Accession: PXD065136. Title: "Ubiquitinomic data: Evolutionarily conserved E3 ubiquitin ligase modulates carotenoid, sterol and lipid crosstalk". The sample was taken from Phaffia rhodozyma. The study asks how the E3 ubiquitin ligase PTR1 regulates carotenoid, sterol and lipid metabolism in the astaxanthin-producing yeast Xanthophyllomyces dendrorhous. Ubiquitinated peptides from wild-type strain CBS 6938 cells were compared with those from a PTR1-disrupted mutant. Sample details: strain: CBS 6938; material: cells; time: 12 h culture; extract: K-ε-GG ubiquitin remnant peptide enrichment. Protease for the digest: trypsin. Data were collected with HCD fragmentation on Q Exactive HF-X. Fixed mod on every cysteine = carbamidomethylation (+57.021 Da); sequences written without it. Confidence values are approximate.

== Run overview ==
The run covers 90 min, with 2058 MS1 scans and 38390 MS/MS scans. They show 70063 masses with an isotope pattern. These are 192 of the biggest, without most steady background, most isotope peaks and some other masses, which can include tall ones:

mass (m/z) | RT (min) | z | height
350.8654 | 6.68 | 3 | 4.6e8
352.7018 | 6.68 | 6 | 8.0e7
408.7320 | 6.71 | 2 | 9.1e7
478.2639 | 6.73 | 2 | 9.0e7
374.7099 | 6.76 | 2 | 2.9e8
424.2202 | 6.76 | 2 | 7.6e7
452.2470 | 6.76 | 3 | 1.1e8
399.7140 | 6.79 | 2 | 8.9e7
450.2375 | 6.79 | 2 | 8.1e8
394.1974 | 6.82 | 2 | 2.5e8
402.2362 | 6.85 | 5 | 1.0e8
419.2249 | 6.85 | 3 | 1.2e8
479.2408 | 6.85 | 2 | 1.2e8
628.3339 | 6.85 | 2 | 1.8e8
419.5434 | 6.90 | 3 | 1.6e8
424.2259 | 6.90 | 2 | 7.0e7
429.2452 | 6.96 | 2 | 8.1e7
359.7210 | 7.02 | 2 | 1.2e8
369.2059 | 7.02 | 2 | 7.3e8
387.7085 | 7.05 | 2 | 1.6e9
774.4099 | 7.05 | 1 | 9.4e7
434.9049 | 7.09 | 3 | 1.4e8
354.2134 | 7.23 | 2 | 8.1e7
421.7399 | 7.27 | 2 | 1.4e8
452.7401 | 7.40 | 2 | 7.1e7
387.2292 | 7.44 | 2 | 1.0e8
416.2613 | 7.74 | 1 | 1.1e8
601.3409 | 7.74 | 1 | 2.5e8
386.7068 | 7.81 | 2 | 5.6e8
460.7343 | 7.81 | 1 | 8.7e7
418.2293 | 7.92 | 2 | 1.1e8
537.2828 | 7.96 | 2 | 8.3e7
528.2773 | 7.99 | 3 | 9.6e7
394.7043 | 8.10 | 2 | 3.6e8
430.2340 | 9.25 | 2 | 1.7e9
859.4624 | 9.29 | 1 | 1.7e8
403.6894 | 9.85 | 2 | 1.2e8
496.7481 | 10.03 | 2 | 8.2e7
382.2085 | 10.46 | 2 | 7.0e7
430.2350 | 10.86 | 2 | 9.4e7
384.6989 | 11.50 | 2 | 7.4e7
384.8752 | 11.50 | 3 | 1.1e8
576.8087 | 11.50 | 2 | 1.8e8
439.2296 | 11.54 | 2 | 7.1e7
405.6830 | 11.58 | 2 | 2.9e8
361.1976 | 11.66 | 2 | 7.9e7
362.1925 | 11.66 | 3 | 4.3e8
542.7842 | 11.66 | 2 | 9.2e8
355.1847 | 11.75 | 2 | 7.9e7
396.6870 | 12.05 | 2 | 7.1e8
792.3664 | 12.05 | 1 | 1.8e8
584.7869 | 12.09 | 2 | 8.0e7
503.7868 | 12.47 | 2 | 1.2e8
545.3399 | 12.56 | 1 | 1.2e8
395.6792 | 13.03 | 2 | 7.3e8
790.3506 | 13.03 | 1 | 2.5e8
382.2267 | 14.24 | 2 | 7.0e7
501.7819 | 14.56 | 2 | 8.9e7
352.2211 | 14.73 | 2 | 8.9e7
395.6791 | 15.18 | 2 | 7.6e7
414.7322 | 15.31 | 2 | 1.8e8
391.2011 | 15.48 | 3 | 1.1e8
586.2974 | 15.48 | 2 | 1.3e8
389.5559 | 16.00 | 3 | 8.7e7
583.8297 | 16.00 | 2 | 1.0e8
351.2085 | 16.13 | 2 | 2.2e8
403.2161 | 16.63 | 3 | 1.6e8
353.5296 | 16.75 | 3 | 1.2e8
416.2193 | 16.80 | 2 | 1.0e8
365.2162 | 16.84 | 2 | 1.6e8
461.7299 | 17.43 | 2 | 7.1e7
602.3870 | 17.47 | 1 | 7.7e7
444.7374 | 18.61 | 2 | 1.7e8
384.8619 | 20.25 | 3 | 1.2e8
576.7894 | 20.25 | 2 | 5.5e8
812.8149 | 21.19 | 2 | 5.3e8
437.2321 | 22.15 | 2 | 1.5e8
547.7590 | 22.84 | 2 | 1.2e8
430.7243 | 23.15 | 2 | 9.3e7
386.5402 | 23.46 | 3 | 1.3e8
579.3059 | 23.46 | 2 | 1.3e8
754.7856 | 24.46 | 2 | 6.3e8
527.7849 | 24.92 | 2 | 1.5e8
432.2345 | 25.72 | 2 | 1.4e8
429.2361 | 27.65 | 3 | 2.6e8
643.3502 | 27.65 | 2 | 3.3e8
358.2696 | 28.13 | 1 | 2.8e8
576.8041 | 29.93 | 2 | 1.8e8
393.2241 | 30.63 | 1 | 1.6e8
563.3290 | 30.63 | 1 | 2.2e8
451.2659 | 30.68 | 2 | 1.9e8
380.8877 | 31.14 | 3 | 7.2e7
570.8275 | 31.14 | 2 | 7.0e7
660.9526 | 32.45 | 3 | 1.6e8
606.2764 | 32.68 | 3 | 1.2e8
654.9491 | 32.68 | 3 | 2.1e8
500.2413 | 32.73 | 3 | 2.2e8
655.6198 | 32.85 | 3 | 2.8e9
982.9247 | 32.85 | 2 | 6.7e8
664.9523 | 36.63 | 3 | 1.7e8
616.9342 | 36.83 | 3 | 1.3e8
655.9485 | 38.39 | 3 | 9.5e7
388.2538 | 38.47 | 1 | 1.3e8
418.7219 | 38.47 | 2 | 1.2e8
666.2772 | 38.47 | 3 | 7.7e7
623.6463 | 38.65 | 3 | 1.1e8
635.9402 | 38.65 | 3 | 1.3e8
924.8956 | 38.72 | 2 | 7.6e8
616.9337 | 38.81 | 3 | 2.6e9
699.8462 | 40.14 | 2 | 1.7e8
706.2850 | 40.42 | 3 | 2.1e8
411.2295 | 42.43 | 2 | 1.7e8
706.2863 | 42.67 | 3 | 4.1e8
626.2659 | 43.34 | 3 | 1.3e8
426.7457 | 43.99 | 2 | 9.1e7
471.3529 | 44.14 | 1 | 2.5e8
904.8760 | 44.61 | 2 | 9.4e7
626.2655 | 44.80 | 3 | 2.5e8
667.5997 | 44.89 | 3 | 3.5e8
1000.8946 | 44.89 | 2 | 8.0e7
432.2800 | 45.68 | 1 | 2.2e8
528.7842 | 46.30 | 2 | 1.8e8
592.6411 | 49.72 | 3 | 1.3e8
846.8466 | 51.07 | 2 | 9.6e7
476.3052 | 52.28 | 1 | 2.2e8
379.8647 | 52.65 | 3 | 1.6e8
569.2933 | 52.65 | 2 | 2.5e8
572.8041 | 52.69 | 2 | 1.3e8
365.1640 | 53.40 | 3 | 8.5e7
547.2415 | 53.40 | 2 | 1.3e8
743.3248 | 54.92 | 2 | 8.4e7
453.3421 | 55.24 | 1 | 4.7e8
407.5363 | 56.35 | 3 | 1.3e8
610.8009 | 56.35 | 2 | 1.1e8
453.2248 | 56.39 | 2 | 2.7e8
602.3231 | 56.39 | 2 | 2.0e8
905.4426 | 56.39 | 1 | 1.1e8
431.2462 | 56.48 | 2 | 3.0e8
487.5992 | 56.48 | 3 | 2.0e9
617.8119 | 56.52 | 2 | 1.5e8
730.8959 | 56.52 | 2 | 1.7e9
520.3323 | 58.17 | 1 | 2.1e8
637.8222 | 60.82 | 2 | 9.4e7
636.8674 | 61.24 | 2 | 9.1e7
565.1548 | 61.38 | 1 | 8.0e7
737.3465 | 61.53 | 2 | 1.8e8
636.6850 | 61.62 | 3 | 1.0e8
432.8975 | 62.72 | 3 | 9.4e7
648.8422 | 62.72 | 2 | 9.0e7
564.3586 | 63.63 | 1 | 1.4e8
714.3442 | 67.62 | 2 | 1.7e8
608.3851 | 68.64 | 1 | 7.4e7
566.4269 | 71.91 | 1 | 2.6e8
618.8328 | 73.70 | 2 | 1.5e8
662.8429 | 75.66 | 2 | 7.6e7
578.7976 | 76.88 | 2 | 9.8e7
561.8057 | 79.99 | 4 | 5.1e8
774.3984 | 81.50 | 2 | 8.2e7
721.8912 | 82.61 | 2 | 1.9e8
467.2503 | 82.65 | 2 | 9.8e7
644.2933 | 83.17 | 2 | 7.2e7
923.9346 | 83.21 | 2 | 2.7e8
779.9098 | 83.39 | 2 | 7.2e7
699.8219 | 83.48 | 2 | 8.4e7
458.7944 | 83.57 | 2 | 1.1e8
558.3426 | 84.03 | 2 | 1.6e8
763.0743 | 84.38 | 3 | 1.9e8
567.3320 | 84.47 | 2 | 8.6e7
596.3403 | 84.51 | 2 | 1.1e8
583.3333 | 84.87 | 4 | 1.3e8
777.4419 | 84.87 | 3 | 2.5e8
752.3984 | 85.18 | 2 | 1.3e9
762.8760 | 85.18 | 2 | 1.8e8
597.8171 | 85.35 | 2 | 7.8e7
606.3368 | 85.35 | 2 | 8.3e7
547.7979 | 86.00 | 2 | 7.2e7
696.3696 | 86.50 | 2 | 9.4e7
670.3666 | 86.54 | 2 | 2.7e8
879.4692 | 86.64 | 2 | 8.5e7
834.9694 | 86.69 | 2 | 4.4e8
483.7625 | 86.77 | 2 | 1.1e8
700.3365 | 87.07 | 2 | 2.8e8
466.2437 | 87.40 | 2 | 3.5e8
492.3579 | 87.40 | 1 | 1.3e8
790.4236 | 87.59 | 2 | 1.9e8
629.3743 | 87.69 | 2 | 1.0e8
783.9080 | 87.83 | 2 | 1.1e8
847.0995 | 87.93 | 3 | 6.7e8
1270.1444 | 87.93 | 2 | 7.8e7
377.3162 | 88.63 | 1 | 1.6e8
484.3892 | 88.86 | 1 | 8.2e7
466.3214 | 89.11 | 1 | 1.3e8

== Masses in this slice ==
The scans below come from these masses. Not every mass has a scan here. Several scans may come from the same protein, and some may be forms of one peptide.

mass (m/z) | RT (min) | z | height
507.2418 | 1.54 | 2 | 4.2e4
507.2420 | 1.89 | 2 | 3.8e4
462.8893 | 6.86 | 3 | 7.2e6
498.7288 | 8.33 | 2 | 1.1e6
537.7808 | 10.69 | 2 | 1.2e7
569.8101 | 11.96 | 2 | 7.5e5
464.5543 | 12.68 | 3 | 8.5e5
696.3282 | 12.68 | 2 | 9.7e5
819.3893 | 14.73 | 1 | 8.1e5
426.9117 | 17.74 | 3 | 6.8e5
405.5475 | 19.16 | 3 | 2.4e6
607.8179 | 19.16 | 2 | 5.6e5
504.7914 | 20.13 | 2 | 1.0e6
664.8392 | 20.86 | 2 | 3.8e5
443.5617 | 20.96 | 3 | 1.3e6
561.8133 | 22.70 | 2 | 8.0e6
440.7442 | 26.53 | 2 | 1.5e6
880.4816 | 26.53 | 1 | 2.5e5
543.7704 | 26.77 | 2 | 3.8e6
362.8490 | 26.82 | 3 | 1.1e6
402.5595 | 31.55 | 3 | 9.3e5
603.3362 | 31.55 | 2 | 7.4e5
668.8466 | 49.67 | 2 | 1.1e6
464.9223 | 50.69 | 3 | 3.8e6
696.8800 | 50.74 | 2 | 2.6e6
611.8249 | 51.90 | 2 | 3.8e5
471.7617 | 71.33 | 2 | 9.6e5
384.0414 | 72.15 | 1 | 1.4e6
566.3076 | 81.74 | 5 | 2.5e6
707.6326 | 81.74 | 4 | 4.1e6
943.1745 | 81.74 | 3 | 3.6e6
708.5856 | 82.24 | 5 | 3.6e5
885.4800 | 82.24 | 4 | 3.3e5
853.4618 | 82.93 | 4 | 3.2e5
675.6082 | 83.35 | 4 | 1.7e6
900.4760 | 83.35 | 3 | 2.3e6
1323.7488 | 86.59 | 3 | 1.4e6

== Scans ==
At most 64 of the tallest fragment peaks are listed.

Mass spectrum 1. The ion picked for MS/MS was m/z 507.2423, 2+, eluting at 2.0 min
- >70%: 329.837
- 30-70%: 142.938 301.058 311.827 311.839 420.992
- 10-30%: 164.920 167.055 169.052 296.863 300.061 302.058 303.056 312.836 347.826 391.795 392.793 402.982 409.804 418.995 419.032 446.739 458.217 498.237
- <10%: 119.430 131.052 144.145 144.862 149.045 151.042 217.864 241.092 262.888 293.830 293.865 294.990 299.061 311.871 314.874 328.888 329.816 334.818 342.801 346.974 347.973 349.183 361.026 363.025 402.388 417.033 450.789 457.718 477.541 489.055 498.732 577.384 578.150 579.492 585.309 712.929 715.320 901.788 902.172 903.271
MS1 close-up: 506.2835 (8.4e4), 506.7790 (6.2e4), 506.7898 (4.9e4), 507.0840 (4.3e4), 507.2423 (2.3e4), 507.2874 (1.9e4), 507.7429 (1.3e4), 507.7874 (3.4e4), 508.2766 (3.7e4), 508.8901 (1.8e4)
Best match: QNADVHSSR
Estimated confidence: fairly high
Not ruled out: none close
What each peak is:
349.183	y3
498.237	precursor-H2O(2+)
498.732	precursor-NH3(2+)
585.309	y5

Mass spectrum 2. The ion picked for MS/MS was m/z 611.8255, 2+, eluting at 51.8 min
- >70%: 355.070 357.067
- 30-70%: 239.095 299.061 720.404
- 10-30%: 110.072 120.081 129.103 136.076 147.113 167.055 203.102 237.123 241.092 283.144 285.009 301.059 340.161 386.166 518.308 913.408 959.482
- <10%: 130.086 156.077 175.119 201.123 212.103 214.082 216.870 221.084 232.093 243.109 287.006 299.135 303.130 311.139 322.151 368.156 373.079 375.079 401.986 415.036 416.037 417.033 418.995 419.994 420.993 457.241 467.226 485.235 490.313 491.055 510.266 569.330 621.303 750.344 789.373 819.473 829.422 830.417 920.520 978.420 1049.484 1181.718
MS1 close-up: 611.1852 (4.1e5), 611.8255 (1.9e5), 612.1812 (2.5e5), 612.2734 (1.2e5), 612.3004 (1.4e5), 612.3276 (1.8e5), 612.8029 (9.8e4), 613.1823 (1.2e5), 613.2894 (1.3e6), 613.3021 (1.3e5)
Best match: SSGATVPIGIHPS
Estimated confidence: high
Not ruled out: none close
What each peak is:
110.072	immonium H
203.102	y2
214.082	b3-H2O
232.093	b3
303.130	b4
322.151	y3-H2O
340.161	y3
386.166	b5-H2O
485.235	b6-H2O
510.266	y5
720.404	y7
819.473	y8
920.520	y9

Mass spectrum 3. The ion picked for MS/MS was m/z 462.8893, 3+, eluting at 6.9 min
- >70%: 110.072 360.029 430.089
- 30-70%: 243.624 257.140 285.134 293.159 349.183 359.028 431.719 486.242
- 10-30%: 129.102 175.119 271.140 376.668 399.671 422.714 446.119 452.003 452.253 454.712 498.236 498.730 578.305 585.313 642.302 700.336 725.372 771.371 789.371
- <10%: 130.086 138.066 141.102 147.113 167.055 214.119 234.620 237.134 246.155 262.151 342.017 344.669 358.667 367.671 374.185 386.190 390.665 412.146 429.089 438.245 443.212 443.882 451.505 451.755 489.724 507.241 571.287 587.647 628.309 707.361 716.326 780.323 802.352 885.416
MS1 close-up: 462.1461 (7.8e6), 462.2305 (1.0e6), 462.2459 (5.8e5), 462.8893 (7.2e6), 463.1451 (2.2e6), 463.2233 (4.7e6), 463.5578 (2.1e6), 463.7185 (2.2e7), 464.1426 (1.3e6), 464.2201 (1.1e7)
Best match: MK[+114.0429]QNADVHSSR
Estimated confidence: high
Not ruled out: none close
What each peak is:
110.072	immonium H
175.119	y1
234.620	y4-H2O(2+)
243.624	y4(2+)
262.151	y2
293.159	y5(2+)
349.183	y3
374.185	b2
386.190	y7(2+)
443.212	y8(2+)
486.242	y4
498.236	y9-H2O(2+)
498.730	y9-NH3(2+)
507.241	y9(2+)
585.313	y5
628.309	y10(2+)
700.336	y6
771.371	y7
802.352	b6
885.416	y8
Likely also present: HFGM[+15.9949]GPHK [z=2] - y1 147.113, b2 285.134, y4 438.245, y6 642.302, b7 780.323, y7 789.371

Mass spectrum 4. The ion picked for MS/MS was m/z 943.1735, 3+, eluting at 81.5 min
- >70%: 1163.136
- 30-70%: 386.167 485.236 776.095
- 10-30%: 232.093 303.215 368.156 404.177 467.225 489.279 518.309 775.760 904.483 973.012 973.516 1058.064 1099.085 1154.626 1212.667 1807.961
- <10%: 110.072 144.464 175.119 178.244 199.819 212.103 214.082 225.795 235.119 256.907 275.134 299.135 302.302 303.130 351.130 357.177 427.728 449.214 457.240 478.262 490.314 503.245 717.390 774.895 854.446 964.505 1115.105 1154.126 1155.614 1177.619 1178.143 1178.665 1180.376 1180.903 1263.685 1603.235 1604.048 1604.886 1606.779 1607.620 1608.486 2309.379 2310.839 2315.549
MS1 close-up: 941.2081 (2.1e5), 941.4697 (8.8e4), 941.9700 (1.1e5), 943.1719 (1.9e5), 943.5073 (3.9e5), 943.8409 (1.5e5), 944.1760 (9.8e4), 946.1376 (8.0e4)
Compared with scan 2, the neutral mass is about 1604.86 Da heavier. Shared peaks include that scan's b3 and b4. Moved by the same mass: scan 2's y2 to 1807.961 (y16 here).
Best match: SSGATVPIGIHPSNLQITSLHLDADRK
Estimated confidence: fairly high
Not ruled out: none close
What each peak is:
110.072	immonium H
214.082	b3-H2O
232.093	b3
235.119	int(HP)
275.134	a4
299.135	int(PSN)
303.130	b4
303.215	y2
386.167	b5-H2O
404.177	b5
427.728	y7(2+)
485.236	b6-H2O
489.279	y4
503.245	b6
518.309	int(PIGIH)
717.390	y6
854.446	y7
904.483	y16(2+)
964.505	y17-NH3(2+)
973.012	y17(2+)
973.516	y17(2+) iso1
1058.064	y19(2+)
1154.126	y21-H2O(2+)
1154.626	y21-NH3(2+)
1155.614	y10
1163.136	y21(2+)
1212.667	y22(2+)
1807.961	y16

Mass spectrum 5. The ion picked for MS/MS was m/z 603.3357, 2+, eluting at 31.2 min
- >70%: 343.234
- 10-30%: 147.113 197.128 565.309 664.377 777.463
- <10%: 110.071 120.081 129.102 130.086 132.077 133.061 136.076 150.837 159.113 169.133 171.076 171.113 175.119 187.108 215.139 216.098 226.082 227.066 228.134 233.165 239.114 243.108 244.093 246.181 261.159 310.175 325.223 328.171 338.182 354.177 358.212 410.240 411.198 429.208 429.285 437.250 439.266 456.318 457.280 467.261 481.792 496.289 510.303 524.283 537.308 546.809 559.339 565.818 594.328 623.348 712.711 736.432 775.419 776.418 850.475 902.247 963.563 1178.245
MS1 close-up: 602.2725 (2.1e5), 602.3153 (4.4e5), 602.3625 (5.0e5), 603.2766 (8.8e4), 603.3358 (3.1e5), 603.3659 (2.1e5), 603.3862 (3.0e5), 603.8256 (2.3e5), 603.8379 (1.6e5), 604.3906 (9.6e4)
Best match: EGK[+114.0429]IVQVYR
Estimated confidence: high
Not ruled out: none close
What each peak is:
136.076	immonium Y
175.119	y1
338.182	y2
411.198	b3-H2O
429.208	b3
437.250	y3
510.303	y7(2+)
524.283	b4-H2O
565.309	y4
594.328	precursor-H2O(2+)
623.348	b5-H2O
664.377	y5
777.463	y6
850.475	b7-H2O

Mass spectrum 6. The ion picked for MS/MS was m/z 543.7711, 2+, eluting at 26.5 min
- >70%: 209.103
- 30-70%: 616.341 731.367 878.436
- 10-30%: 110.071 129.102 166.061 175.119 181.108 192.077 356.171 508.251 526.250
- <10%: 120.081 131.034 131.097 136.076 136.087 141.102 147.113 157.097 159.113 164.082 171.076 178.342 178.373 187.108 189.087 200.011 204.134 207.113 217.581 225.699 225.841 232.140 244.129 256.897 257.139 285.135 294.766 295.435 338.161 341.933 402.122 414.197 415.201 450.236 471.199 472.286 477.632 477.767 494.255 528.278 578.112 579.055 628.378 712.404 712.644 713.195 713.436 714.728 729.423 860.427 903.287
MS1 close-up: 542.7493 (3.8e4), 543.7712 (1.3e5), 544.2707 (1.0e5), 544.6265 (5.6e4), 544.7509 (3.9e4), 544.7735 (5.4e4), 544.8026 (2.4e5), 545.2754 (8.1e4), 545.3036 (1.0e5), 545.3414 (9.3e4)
Best match: AHFDAPSSVR
Estimated confidence: fairly high
Not ruled out: none close
What each peak is:
110.071	immonium H
120.081	immonium F
159.113	int(SV-CO)
175.119	y1
181.108	a2
187.108	int(SV)
209.103	b2
257.139	int(HF-CO)
285.135	int(HF)
338.161	b3-H2O
356.171	b3
471.199	b4
508.251	y9(2+)
528.278	y5-NH3
616.341	y6
731.367	y7
860.427	y8-H2O
878.436	y8

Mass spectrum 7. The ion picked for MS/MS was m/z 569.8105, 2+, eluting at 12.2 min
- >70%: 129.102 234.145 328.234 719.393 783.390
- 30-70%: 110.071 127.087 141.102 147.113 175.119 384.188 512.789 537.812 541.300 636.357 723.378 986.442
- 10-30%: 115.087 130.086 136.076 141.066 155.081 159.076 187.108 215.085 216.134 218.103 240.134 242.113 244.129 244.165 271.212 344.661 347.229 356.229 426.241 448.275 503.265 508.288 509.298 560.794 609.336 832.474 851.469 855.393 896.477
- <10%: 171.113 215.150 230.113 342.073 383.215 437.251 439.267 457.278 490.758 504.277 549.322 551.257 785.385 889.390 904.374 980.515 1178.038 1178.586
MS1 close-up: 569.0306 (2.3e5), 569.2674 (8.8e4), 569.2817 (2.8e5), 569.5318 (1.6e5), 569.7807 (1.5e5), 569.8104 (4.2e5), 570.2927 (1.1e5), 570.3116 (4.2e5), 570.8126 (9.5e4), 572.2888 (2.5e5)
Best match: K[+114.0429]IM[+15.9949]STTLSK
Estimated confidence: high
Not ruled out: none close
What each peak is:
129.102	y1-H2O
130.086	y1-NH3
147.113	y1
215.150	a1
216.134	y2-H2O
234.145	y2
328.234	a2
347.229	y3
356.229	b2
439.267	b3-CH4SO
448.275	y4
503.265	b3
537.812	precursor-CH4SO(2+)
549.322	y5
636.357	y6
719.393	y7-CH4SO
783.390	y7
832.474	y8-CH4SO
896.477	y8

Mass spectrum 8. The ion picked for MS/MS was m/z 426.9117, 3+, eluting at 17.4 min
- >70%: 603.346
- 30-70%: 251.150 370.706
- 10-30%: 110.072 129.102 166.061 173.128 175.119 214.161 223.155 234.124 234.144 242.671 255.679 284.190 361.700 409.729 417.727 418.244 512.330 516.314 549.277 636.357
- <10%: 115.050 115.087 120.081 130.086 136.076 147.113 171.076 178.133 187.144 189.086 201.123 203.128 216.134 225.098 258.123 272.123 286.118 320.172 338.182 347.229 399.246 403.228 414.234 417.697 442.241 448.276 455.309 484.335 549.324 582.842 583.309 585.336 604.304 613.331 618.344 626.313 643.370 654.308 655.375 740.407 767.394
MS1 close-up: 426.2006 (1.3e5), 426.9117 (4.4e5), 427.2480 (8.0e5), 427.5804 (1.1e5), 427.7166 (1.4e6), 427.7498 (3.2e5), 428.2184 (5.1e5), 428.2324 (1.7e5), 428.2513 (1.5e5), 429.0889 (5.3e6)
Against scan 7, this peptide measures about 140.11 Da heavier. Recurring here: scan 7's y1, y2, y3, y4, y5 and y6. Moved by the same mass: scan 7's b3 to 643.370 (b4 here).
Best match: RK[+114.0429]IMSTTLSK
Estimated confidence: fairly high
Not ruled out: none close
What each peak is:
129.102	y1-H2O
130.086	y1-NH3
147.113	y1
216.134	y2-H2O
234.144	y2
347.229	y3
399.246	b2
448.276	y4
484.335	a3
512.330	b3
549.324	y5
618.344	y6-H2O
636.357	y6
643.370	b4
767.394	y7

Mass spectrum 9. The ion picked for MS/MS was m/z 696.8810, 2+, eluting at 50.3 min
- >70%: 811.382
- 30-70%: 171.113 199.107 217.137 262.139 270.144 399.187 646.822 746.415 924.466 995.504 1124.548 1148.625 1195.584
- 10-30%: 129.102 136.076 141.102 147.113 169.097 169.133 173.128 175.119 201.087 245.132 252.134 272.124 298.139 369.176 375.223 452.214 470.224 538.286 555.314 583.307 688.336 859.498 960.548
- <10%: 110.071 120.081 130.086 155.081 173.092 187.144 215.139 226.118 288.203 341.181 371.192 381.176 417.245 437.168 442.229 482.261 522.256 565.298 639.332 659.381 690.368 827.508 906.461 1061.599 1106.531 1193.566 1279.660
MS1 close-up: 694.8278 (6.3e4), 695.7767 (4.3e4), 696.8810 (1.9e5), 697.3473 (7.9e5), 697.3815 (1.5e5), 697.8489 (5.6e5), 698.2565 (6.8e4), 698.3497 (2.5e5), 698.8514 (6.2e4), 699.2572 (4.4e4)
Best match: IMSTTLSK[+114.0429]ELR
Estimated confidence: high
Not ruled out: none close
What each peak is:
175.119	y1
217.137	a2
245.132	b2
288.203	y2
417.245	y3
659.381	y4
746.415	y5
859.498	y6
960.548	y7
1061.599	y8
1148.625	y9
1279.660	y10
Likely also present: TPAEAINGTYIDK [z=2] - y1 147.113, b2 199.107, y2 262.139, b3 270.144, y3 375.223, b4 399.187, b5 470.224, y4 538.286, b6 583.307, y5 639.332

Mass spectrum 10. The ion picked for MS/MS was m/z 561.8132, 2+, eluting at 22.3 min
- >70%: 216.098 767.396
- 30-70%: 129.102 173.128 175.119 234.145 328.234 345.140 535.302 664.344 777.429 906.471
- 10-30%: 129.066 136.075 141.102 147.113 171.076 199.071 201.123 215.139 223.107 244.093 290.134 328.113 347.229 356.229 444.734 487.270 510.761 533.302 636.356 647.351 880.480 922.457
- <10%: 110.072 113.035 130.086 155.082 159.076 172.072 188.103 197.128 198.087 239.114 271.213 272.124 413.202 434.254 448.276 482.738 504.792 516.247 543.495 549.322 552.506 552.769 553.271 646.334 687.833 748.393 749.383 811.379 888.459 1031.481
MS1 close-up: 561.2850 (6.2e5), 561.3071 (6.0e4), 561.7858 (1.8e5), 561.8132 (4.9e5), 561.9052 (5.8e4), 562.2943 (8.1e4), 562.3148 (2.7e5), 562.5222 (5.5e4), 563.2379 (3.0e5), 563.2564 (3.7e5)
Against scan 7, the neutral mass is about 15.99 Da lighter. Recurring here: that scan's b2, y1, y2, y3, y4, y5 and y6. Shifted by that mass: that scan's b3 to 487.270, y7 to 767.396, y8 to 880.480.
Best match: K[+114.0429]IMSTTLSK
Estimated confidence: high
Not ruled out: none close
What each peak is:
129.102	y1-H2O
130.086	y1-NH3
147.113	y1
234.145	y2
272.124	int(STT-H2O)
290.134	int(STT)
328.234	a2
347.229	y3
356.229	b2
448.276	y4
487.270	b3
549.322	y5
636.356	y6
749.383	y7-H2O
767.396	y7
880.480	y8
Likely also present: TNELETMKR [z=2] - y1 175.119, b2 216.098, b3 345.140, y3 434.254, y4 535.302, y5 664.344, y6 777.429, y7 906.471

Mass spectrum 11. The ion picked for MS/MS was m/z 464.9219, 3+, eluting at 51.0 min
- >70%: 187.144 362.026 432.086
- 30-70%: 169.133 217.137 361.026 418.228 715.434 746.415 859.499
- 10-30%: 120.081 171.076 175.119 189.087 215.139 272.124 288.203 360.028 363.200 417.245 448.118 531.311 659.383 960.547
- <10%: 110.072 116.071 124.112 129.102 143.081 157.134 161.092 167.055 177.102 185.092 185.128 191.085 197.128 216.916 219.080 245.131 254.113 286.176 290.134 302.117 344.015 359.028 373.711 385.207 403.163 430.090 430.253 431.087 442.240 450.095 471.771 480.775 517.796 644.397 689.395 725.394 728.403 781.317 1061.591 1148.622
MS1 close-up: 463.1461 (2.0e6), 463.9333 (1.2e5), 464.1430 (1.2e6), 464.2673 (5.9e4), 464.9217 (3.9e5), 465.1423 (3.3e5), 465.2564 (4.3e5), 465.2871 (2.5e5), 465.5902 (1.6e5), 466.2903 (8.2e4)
Same neutral mass as scan 9, at another charge. Recurring here: scan 9's y2, y3, y4, y5, y6, y7, y8 and y9.
Best match: IMSTTLSK[+114.0429]ELR
Estimated confidence: high
Not ruled out: none close
What each peak is:
175.119	y1
217.137	a2
245.131	b2
272.124	int(STT-H2O)
288.203	y2
290.134	int(STT)
373.711	y5(2+)
417.245	y3
430.253	y6(2+)
471.771	y7-H2O(2+)
480.775	y7(2+)
659.383	y4
728.403	y5-H2O
746.415	y5
859.499	y6
960.547	y7
1061.591	y8
1148.622	y9

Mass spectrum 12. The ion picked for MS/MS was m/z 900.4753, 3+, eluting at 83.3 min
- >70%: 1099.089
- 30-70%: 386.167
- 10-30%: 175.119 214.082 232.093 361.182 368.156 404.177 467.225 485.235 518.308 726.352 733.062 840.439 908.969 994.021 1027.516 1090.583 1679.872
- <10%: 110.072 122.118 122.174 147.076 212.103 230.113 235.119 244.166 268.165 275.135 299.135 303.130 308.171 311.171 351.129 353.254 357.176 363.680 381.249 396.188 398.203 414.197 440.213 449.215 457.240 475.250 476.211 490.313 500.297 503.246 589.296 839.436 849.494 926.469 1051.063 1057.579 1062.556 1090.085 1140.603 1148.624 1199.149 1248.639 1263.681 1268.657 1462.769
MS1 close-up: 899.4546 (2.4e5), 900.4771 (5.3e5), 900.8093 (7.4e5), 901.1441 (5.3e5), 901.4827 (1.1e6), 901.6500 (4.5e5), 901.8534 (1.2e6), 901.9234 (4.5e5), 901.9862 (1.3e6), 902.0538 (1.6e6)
Compared with scan 4, the neutral mass is about 128.09 Da lighter. Recurring here: that scan's b3, b4, b5 and b6. Shifted by that mass, divided by the ion's charge: that scan's y2 to 175.119 (y1 here), y4 to 361.182 (y3 here), y6 to 589.296 (y5 here), y7 to 726.352 (y6 here), y7(2+) to 363.680 (y6(2+) here).
Best match: SSGATVPIGIHPSNLQITSLHLDADR
Estimated confidence: high
Not ruled out: none close
What each peak is:
110.072	immonium H
147.076	a2
175.119	y1
212.103	int(GAT-H2O)
214.082	b3-H2O
230.113	int(GAT)
232.093	b3
235.119	int(HP)
268.165	int(PIG)
275.135	a4
299.135	int(PSN)
303.130	b4
308.171	int(GIH)
361.182	y3
363.680	y6(2+)
381.249	int(PIGI)
386.167	b5-H2O
404.177	b5
475.250	a6
476.211	y4
485.235	b6-H2O
503.246	b6
518.308	int(PIGIH)
589.296	y5
726.352	y6
839.436	y7
840.439	y15(2+)
908.969	y16(2+)
926.469	y8
994.021	y18(2+)
1027.516	y9
1090.085	y20-H2O(2+)
1090.583	y20-NH3(2+)
1099.089	y20(2+)
1140.603	y10
1148.624	y21(2+)
1199.149	y22(2+)
1268.657	y11
1679.872	y15

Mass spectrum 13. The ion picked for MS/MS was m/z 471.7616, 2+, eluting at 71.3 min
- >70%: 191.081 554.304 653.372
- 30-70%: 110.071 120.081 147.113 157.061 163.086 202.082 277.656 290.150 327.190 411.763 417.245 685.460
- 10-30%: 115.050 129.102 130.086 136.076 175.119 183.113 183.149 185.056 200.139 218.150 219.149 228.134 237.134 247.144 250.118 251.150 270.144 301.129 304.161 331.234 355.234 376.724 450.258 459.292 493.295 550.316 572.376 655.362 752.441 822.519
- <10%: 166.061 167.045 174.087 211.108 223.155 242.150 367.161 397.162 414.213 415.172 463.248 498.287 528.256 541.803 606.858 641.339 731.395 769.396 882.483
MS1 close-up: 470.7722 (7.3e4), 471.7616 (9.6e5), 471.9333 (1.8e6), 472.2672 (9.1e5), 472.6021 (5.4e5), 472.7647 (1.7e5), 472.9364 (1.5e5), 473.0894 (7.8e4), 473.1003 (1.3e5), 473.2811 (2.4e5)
Best match: [+43.0058]-FVVHIER
Estimated confidence: fairly high
Not ruled out: none close
What each peak is:
110.071	immonium H
120.081	immonium F
163.086	a1
175.119	y1
191.081	b1
223.155	int(HI-CO)
237.134	int(VH)
251.150	int(HI)
277.656	y4(2+)
290.150	b2
304.161	y2
327.190	y5(2+)
376.724	y6(2+)
417.245	y3
463.248	precursor-NH3(2+)
554.304	y4
653.372	y5
752.441	y6

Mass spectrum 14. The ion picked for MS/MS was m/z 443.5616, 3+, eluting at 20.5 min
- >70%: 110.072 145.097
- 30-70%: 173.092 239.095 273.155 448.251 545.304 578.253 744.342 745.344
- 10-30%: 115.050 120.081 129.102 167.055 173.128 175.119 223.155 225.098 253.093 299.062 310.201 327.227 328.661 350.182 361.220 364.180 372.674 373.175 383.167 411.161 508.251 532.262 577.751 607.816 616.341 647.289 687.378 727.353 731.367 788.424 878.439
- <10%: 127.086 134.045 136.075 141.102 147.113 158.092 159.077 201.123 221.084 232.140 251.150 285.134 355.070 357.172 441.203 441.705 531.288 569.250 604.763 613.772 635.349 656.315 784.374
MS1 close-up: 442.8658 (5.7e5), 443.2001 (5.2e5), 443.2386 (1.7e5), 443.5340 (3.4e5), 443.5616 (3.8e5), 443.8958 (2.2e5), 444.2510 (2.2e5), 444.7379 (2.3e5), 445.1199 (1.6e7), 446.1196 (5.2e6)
Compared with scan 6, the neutral mass is about 242.14 Da heavier. Shared peaks include that scan's y1, y6, y7, y8 and y9(2+).
Best match: K[+114.0429]AHFDAPSSVR
Estimated confidence: high
Not ruled out: none close
What each peak is:
110.072	immonium H
120.081	immonium F
158.092	y1-NH3
175.119	y1
273.155	y5(2+)
357.172	b5(2+)
361.220	y3
448.251	y4
508.251	y9(2+)
545.304	y5
616.341	y6
731.367	y7
784.374	b6
878.439	y8

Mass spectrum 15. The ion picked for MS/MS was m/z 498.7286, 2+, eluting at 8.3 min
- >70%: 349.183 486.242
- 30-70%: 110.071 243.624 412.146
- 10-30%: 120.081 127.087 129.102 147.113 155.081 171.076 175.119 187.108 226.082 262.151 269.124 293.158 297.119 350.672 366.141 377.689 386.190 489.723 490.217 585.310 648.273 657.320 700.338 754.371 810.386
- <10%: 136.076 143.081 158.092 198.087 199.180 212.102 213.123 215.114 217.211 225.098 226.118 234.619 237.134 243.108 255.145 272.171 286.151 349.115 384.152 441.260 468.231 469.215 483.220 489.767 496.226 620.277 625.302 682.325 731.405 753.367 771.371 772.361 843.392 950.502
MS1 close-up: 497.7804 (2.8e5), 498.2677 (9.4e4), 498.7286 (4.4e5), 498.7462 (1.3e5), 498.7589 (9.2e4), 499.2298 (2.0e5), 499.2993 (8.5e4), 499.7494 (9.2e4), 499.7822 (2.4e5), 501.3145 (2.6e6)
Against scan 3, this peptide measures about 390.20 Da lighter. Recurring here: scan 3's y3, y4, y4(2+), y5, y5(2+), y6, y7 and y7(2+). Moved by the same mass: scan 3's b6 to 412.146 (b4 here).
Best match: [-17.0265]-QNADVHSSR
Estimated confidence: high
Not ruled out: none close
What each peak is:
110.071	immonium H
158.092	y1-NH3
175.119	y1
198.087	a2
225.098	int(HS)
226.082	b2
234.619	y4-H2O(2+)
237.134	int(VH)
243.624	y4(2+)
262.151	y2
269.124	a3
293.158	y5(2+)
297.119	b3
349.183	y3
350.672	y6(2+)
384.152	a4
386.190	y7(2+)
412.146	b4
468.231	y4-H2O
469.215	y4-NH3
486.242	y4
489.723	precursor-H2O(2+)
490.217	precursor-NH3(2+)
585.310	y5
620.277	a6
648.273	b6
682.325	y6-H2O
700.338	y6
753.367	y7-H2O
771.371	y7

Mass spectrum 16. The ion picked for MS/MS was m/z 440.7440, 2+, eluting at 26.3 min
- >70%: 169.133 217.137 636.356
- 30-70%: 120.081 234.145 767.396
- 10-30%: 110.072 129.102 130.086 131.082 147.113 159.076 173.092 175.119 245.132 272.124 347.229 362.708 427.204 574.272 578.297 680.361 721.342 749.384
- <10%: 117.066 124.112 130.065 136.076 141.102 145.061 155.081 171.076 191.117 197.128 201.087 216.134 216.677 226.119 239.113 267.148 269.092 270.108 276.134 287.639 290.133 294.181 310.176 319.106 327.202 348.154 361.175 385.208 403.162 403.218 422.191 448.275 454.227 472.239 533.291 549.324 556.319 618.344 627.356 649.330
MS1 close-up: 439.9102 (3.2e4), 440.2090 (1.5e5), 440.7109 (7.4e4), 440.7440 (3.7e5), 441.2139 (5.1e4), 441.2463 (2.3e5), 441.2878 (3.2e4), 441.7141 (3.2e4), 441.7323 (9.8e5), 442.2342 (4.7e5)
Against scan 10, this peptide measures about 242.14 Da lighter. Recurring here: that scan's y1, y2, y3, y4, y5, y6 and y7. Shifted by that mass: that scan's b3 to 245.132 (b2 here).
Best match: IMSTTLSK
Estimated confidence: high
Not ruled out: none close
What each peak is:
129.102	y1-H2O
130.086	y1-NH3
147.113	y1
216.134	y2-H2O
217.137	a2
234.145	y2
245.132	b2
272.124	int(STT-H2O)
290.133	int(STT)
347.229	y3
403.218	int(STTL)
448.275	y4
549.324	y5
618.344	y6-H2O
636.356	y6
749.384	y7-H2O
767.396	y7

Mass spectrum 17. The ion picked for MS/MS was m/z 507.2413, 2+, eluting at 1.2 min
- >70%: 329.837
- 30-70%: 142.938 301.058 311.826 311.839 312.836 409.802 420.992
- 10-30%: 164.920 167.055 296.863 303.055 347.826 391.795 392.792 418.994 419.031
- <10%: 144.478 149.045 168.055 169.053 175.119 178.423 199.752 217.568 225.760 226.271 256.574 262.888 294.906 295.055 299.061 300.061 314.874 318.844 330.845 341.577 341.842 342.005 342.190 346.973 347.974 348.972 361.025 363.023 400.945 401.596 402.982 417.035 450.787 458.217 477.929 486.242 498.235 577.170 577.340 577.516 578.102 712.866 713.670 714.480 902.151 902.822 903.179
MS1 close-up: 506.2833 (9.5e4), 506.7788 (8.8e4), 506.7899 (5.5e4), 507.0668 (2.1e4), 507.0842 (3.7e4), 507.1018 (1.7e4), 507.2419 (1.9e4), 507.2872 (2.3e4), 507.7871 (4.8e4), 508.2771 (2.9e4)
Best match: QNADVHSSR
Estimated confidence: fairly high
Not ruled out: none close
What each peak is:
175.119	y1
486.242	y4
498.235	precursor-H2O(2+)

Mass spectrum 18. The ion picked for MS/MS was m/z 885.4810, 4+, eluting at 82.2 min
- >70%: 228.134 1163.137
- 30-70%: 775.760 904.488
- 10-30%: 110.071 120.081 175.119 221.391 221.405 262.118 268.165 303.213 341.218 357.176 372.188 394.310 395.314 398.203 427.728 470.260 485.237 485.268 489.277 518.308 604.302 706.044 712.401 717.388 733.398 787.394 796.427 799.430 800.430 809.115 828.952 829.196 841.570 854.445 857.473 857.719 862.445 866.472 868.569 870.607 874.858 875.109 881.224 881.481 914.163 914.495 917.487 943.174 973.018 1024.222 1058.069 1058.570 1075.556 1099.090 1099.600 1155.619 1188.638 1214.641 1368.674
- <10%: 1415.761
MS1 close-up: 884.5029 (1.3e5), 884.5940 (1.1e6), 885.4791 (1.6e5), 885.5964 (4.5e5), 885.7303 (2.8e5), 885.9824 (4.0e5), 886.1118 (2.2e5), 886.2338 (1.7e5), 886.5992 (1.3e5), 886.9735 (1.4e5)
Relative to scan 4, this peptide measures about 711.40 Da heavier. The peaks in common include that scan's y6, y7, y7(2+), y10, y16(2+), y17(2+), y19(2+) and y21(2+). Moved by the same mass: that scan's b6 to 1214.641 (b11 here).
Best match: LNIEK[+114.0429]SSGATVPIGIHPSNLQITSLHLDADRK
Estimated confidence: fairly high
Not ruled out: none close
What each peak is:
110.071	immonium H
228.134	b2
268.165	int(PIG)
303.213	y2
341.218	b3
357.176	int(NIE)
372.188	int(EK[+114.0429])
427.728	y7(2+)
470.260	b4
485.268	int(IEK[+114.0429])
489.277	y4
518.308	int(PIGIH)
604.302	y5
712.401	b5
717.388	y6
775.760	y21(3+)
799.430	b6
800.430	y29(4+)
854.445	y7
857.473	b16-H2O(2+)
866.472	b16(2+)
881.224	precursor-NH3(4+)
881.481	precursor-NH3(4+) iso1
904.488	y16(2+)
914.163	y26(3+)
914.495	y26(3+) iso1
943.174	y27(3+)
973.018	y17(2+)
1058.069	y19(2+)
1058.570	y19(2+) iso1
1155.619	y10
1163.137	y21(2+)
1214.641	b11

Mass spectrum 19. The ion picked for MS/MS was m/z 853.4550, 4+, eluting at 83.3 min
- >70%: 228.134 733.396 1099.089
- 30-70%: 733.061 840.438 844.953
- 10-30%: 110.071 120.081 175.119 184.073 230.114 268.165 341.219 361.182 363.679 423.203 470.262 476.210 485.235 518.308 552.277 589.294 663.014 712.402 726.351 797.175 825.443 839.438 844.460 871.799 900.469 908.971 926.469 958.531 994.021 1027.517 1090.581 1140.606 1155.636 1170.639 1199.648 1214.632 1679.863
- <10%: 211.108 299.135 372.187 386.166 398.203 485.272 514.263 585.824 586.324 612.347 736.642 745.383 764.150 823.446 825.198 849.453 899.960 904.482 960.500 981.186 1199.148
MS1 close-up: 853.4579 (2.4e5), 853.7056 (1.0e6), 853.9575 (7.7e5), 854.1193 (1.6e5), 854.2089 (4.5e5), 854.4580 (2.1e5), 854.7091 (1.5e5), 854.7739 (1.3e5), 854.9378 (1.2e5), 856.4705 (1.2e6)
Compared with scan 18, the neutral mass is about 128.10 Da lighter. Shared peaks include scan 18's b2, b3, b4, b5 and b11. Shifted by that mass, divided by the ion's charge: scan 18's y4 to 361.182 (y3 here), y5 to 476.210 (y4 here), y6 to 589.294 (y5 here), y7 to 726.351 (y6 here), y7(2+) to 363.679 (y6(2+) here).
Best match: LNIEK[+114.0429]SSGATVPIGIHPSNLQITSLHLDADR
Estimated confidence: high
Not ruled out: none close
What each peak is:
110.071	immonium H
175.119	y1
211.108	b2-NH3
228.134	b2
230.114	int(GAT)
268.165	int(PIG)
299.135	int(PSN)
341.219	b3
361.182	y3
363.679	y6(2+)
372.187	int(EK[+114.0429])
470.262	b4
476.210	y4
485.272	int(IEK[+114.0429])
514.263	y9(2+)
518.308	int(PIGIH)
589.294	y5
663.014	y18(3+)
712.402	b5
726.351	y6
733.061	y20(3+)
733.396	y20(3+) iso1
823.446	y23(3+)
839.438	y7
840.438	y15(2+)
899.960	y16-H2O(2+)
900.469	y26(3+)
908.971	y16(2+)
926.469	y8
981.186	y27(3+)
994.021	y18(2+)
1027.517	y9
1090.581	y20-NH3(2+)
1099.089	y20(2+)
1140.606	y10
1199.148	y22(2+)
1199.648	y22(2+) iso1
1214.632	b11
1679.863	y15

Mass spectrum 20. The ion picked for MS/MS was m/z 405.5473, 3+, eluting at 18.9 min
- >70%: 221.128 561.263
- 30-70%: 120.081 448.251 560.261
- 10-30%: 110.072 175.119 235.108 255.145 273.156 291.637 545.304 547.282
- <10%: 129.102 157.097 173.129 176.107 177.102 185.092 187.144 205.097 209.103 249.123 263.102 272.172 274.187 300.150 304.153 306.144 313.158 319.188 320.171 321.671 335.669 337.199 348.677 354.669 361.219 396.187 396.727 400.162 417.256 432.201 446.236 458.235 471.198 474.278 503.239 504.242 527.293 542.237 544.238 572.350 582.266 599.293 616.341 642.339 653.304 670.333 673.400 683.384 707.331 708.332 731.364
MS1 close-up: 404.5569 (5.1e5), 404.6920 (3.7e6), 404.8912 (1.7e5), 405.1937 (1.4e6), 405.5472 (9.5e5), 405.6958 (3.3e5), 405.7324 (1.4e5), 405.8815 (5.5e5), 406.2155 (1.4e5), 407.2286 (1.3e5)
Compared with scan 14, the neutral mass is about 114.04 Da lighter. Shared peaks include that scan's y1, y3, y4, y5, y5(2+), y6 and y7. Moved by the same mass, divided by the ion's charge: scan 14's b5(2+) to 300.150, b6 to 670.333.
Best match: KAHFDAPSSVR
Estimated confidence: high
Not ruled out: none close
What each peak is:
110.072	immonium H
120.081	immonium F
175.119	y1
273.156	y5(2+)
274.187	y2
291.637	b5-NH3(2+)
300.150	b5(2+)
319.188	b3-H2O
320.171	b3-NH3
335.669	b6(2+)
337.199	b3
361.219	y3
400.162	int(HFD)
448.251	y4
471.198	int(AHFD)
527.293	y5-H2O
545.304	y5
582.266	b5-NH3
599.293	b5
616.341	y6
642.339	a6
653.304	b6-NH3
670.333	b6
731.364	y7
Likely also present: TFGACPR [z=2] - b2 249.123, y2 272.172, b3 306.144, y3 432.201, y4 503.239, y5 560.261, y6 707.331

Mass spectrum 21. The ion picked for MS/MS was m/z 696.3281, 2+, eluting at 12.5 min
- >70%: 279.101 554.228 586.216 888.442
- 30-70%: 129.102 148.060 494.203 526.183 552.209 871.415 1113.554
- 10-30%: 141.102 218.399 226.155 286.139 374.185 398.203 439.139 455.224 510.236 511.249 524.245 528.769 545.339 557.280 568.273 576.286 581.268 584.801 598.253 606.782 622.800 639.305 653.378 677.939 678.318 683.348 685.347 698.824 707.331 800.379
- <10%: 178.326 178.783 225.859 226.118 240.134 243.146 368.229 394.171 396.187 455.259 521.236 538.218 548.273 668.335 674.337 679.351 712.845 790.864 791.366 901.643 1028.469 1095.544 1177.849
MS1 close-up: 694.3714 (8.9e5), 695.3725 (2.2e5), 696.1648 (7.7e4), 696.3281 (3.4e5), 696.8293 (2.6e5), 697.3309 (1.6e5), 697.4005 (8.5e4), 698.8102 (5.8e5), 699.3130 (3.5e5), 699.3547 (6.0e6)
Best match: KPAASTEDAK[+114.0429]ME
Estimated confidence: high
Not ruled out: none close
What each peak is:
148.060	y1
226.155	b2
240.134	int(PAA)
279.101	y2
368.229	b4
455.259	b5
521.236	y3
548.273	b10-H2O(2+)
557.280	b10(2+)
622.800	b11(2+)
685.347	b7
800.379	b8
871.415	b9
1095.544	b10-H2O
1113.554	b10

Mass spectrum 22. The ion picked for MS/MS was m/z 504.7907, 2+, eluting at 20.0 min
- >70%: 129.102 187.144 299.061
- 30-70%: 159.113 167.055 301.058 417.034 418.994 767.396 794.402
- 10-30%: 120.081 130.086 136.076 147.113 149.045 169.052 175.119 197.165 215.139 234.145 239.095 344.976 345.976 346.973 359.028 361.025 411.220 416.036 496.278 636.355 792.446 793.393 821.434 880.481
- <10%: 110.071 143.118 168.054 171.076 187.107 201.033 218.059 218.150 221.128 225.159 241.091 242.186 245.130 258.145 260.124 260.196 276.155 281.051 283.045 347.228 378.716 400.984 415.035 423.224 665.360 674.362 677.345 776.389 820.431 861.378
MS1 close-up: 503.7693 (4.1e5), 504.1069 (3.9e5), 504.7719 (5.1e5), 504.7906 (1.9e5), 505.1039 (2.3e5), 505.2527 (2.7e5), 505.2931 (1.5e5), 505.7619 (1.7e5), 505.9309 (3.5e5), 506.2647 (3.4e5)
Relative to scan 10, the neutral mass is about 114.05 Da lighter. The peaks in common include that scan's y1, y2, y3, y6, y7 and y8. Moved by the same mass: that scan's b2 to 242.186.
Best match: KIMSTTLSK
Estimated confidence: high
Not ruled out: none close
What each peak is:
129.102	y1-H2O
130.086	y1-NH3
147.113	y1
225.159	b2-NH3
234.145	y2
242.186	b2
347.228	y3
423.224	b8-NH3(2+)
496.278	precursor-NH3(2+)
636.355	y6
767.396	y7
880.481	y8

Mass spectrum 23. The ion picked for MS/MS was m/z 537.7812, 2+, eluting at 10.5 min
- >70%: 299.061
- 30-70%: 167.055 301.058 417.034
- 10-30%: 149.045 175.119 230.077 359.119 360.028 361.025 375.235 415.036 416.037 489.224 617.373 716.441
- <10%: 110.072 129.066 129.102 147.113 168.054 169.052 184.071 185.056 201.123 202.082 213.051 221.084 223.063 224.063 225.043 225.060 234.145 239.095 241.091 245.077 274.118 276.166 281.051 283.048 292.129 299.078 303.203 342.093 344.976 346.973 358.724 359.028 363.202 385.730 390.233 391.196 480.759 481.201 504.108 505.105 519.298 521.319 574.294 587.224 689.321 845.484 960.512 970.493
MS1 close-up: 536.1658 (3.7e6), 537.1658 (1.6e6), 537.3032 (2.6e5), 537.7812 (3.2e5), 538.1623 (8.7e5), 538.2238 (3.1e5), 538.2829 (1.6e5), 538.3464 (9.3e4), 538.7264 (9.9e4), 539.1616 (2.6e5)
Best match: NDEVK[+114.0429]VTR
Estimated confidence: high
Not ruled out: none close
What each peak is:
175.119	y1
202.082	a2
213.051	b2-NH3
230.077	b2
276.166	y2
342.093	b3-NH3
358.724	y5(2+)
359.119	b3
375.235	y3
391.196	b6-H2O(2+)
480.759	y7(2+)
617.373	y4
716.441	y5
845.484	y6
960.512	y7

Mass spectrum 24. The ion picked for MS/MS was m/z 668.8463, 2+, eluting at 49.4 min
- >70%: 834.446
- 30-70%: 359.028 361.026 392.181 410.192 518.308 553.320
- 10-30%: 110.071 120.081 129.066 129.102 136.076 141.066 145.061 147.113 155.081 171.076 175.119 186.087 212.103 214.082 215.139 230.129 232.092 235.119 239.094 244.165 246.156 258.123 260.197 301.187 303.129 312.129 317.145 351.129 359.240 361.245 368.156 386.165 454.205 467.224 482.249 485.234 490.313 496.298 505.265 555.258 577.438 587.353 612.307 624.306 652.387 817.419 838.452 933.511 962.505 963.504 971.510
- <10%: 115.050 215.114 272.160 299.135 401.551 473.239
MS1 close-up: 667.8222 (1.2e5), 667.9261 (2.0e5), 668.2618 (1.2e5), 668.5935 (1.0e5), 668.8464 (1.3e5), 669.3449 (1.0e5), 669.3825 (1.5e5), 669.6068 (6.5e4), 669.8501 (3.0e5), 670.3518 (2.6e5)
Relative to scan 2, this peptide measures about 114.04 Da heavier. Shared peaks include scan 2's b3 and b4. Shifted by that mass: that scan's y2 to 317.145 (y3 here), y3 to 454.205 (y4 here), y5 to 624.306 (y6 here), y7 to 834.446 (y8 here), y8 to 933.511 (y9 here).
Best match: SSGATVPIGIHPSN
Estimated confidence: high
Not ruled out: none close
What each peak is:
110.071	immonium H
115.050	y1-H2O
214.082	b3-H2O
232.092	b3
272.160	int(ATV)
299.135	y3-H2O
303.129	b4
317.145	y3
386.165	b5-H2O
454.205	y4
485.234	b6-H2O
518.308	int(PIGIH)
624.306	y6
817.419	y8-NH3
834.446	y8
933.511	y9

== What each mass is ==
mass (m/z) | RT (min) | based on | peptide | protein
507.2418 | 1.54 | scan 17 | QNADVHSSR | Ribosomal protein l24 (A0A0F7SYS0)
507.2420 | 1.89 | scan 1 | QNADVHSSR | Ribosomal protein l24 (A0A0F7SYS0)
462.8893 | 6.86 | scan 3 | MK[+114.0429]QNADVHSSR | Ribosomal protein l24 (A0A0F7SYS0)
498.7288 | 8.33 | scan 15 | [-17.0265]-QNADVHSSR | Ribosomal protein l24 (A0A0F7SYS0)
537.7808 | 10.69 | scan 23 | NDEVK[+114.0429]VTR | Ribosomal protein l24 (A0A0F7SYS0)
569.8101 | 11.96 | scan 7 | K[+114.0429]IM[+15.9949]STTLSK | Ribosomal protein l24 (A0A0F7SYS0)
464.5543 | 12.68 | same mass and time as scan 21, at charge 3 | KPAASTEDAK[+114.0429]ME | Ribosomal protein l24 (A0A0F7SYS0)
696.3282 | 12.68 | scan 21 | KPAASTEDAK[+114.0429]ME | Ribosomal protein l24 (A0A0F7SYS0)
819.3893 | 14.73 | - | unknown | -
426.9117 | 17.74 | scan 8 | RK[+114.0429]IMSTTLSK | Ribosomal protein l24 (A0A0F7SYS0)
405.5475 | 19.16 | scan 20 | KAHFDAPSSVR | Ribosomal protein l24 (A0A0F7SYS0)
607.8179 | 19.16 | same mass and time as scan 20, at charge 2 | KAHFDAPSSVR | Ribosomal protein l24 (A0A0F7SYS0)
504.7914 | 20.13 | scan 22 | KIMSTTLSK | Ribosomal protein l24 (A0A0F7SYS0)
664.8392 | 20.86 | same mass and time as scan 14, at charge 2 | K[+114.0429]AHFDAPSSVR | Ribosomal protein l24 (A0A0F7SYS0)
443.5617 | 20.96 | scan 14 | K[+114.0429]AHFDAPSSVR | Ribosomal protein l24 (A0A0F7SYS0)
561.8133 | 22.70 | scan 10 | K[+114.0429]IMSTTLSK | Ribosomal protein l24 (A0A0F7SYS0)
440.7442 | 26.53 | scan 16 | IMSTTLSK | Ribosomal protein l24 (A0A0F7SYS0)
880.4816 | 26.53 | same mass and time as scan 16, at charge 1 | IMSTTLSK | Ribosomal protein l24 (A0A0F7SYS0)
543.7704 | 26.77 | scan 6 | AHFDAPSSVR | Ribosomal protein l24 (A0A0F7SYS0)
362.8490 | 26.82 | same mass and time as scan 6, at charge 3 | AHFDAPSSVR | Ribosomal protein l24 (A0A0F7SYS0)
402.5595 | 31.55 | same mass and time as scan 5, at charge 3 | EGK[+114.0429]IVQVYR | Ribosomal protein l24 (A0A0F7SYS0)
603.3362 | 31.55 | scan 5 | EGK[+114.0429]IVQVYR | Ribosomal protein l24 (A0A0F7SYS0)
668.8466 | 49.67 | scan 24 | SSGATVPIGIHPSN | Ribosomal protein l24 (A0A0F7SYS0)
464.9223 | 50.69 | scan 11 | IMSTTLSK[+114.0429]ELR | Ribosomal protein l24 (A0A0F7SYS0)
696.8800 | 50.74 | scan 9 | IMSTTLSK[+114.0429]ELR | Ribosomal protein l24 (A0A0F7SYS0)
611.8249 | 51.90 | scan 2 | SSGATVPIGIHPS | Ribosomal protein l24 (A0A0F7SYS0)
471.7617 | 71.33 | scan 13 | [+43.0058]-FVVHIER | Ribosomal protein l24 (A0A0F7SYS0)
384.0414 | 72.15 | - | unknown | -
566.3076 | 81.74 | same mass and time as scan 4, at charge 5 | SSGATVPIGIHPSNLQITSLHLDADRK | Ribosomal protein l24 (A0A0F7SYS0)
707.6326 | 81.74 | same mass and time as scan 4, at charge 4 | SSGATVPIGIHPSNLQITSLHLDADRK | Ribosomal protein l24 (A0A0F7SYS0)
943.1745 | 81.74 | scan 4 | SSGATVPIGIHPSNLQITSLHLDADRK | Ribosomal protein l24 (A0A0F7SYS0)
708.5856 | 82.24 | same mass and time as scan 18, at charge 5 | LNIEK[+114.0429]SSGATVPIGIHPSNLQITSLHLDADRK | Ribosomal protein l24 (A0A0F7SYS0)
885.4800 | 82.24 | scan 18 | LNIEK[+114.0429]SSGATVPIGIHPSNLQITSLHLDADRK | Ribosomal protein l24 (A0A0F7SYS0)
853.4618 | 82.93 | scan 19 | LNIEK[+114.0429]SSGATVPIGIHPSNLQITSLHLDADR | Ribosomal protein l24 (A0A0F7SYS0)
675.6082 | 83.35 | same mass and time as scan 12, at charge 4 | SSGATVPIGIHPSNLQITSLHLDADR | Ribosomal protein l24 (A0A0F7SYS0)
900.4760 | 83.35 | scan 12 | SSGATVPIGIHPSNLQITSLHLDADR | Ribosomal protein l24 (A0A0F7SYS0)
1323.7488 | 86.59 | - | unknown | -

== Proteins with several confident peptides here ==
- Scans 1, 2, 3, 4, 5, 6, 7, 8, 9, 10, 11, 12, 13, 14, 15, 16, 17, 18, 19, 20, 21, 22, 23 and 24: 18 peptides of Ribosomal protein l24 (A0A0F7SYS0, Phaffia rhodozyma). These scans cover residues 1-11, 16-39, 52-59, 66-74, 77-115 and 124-135 of its 135 residues.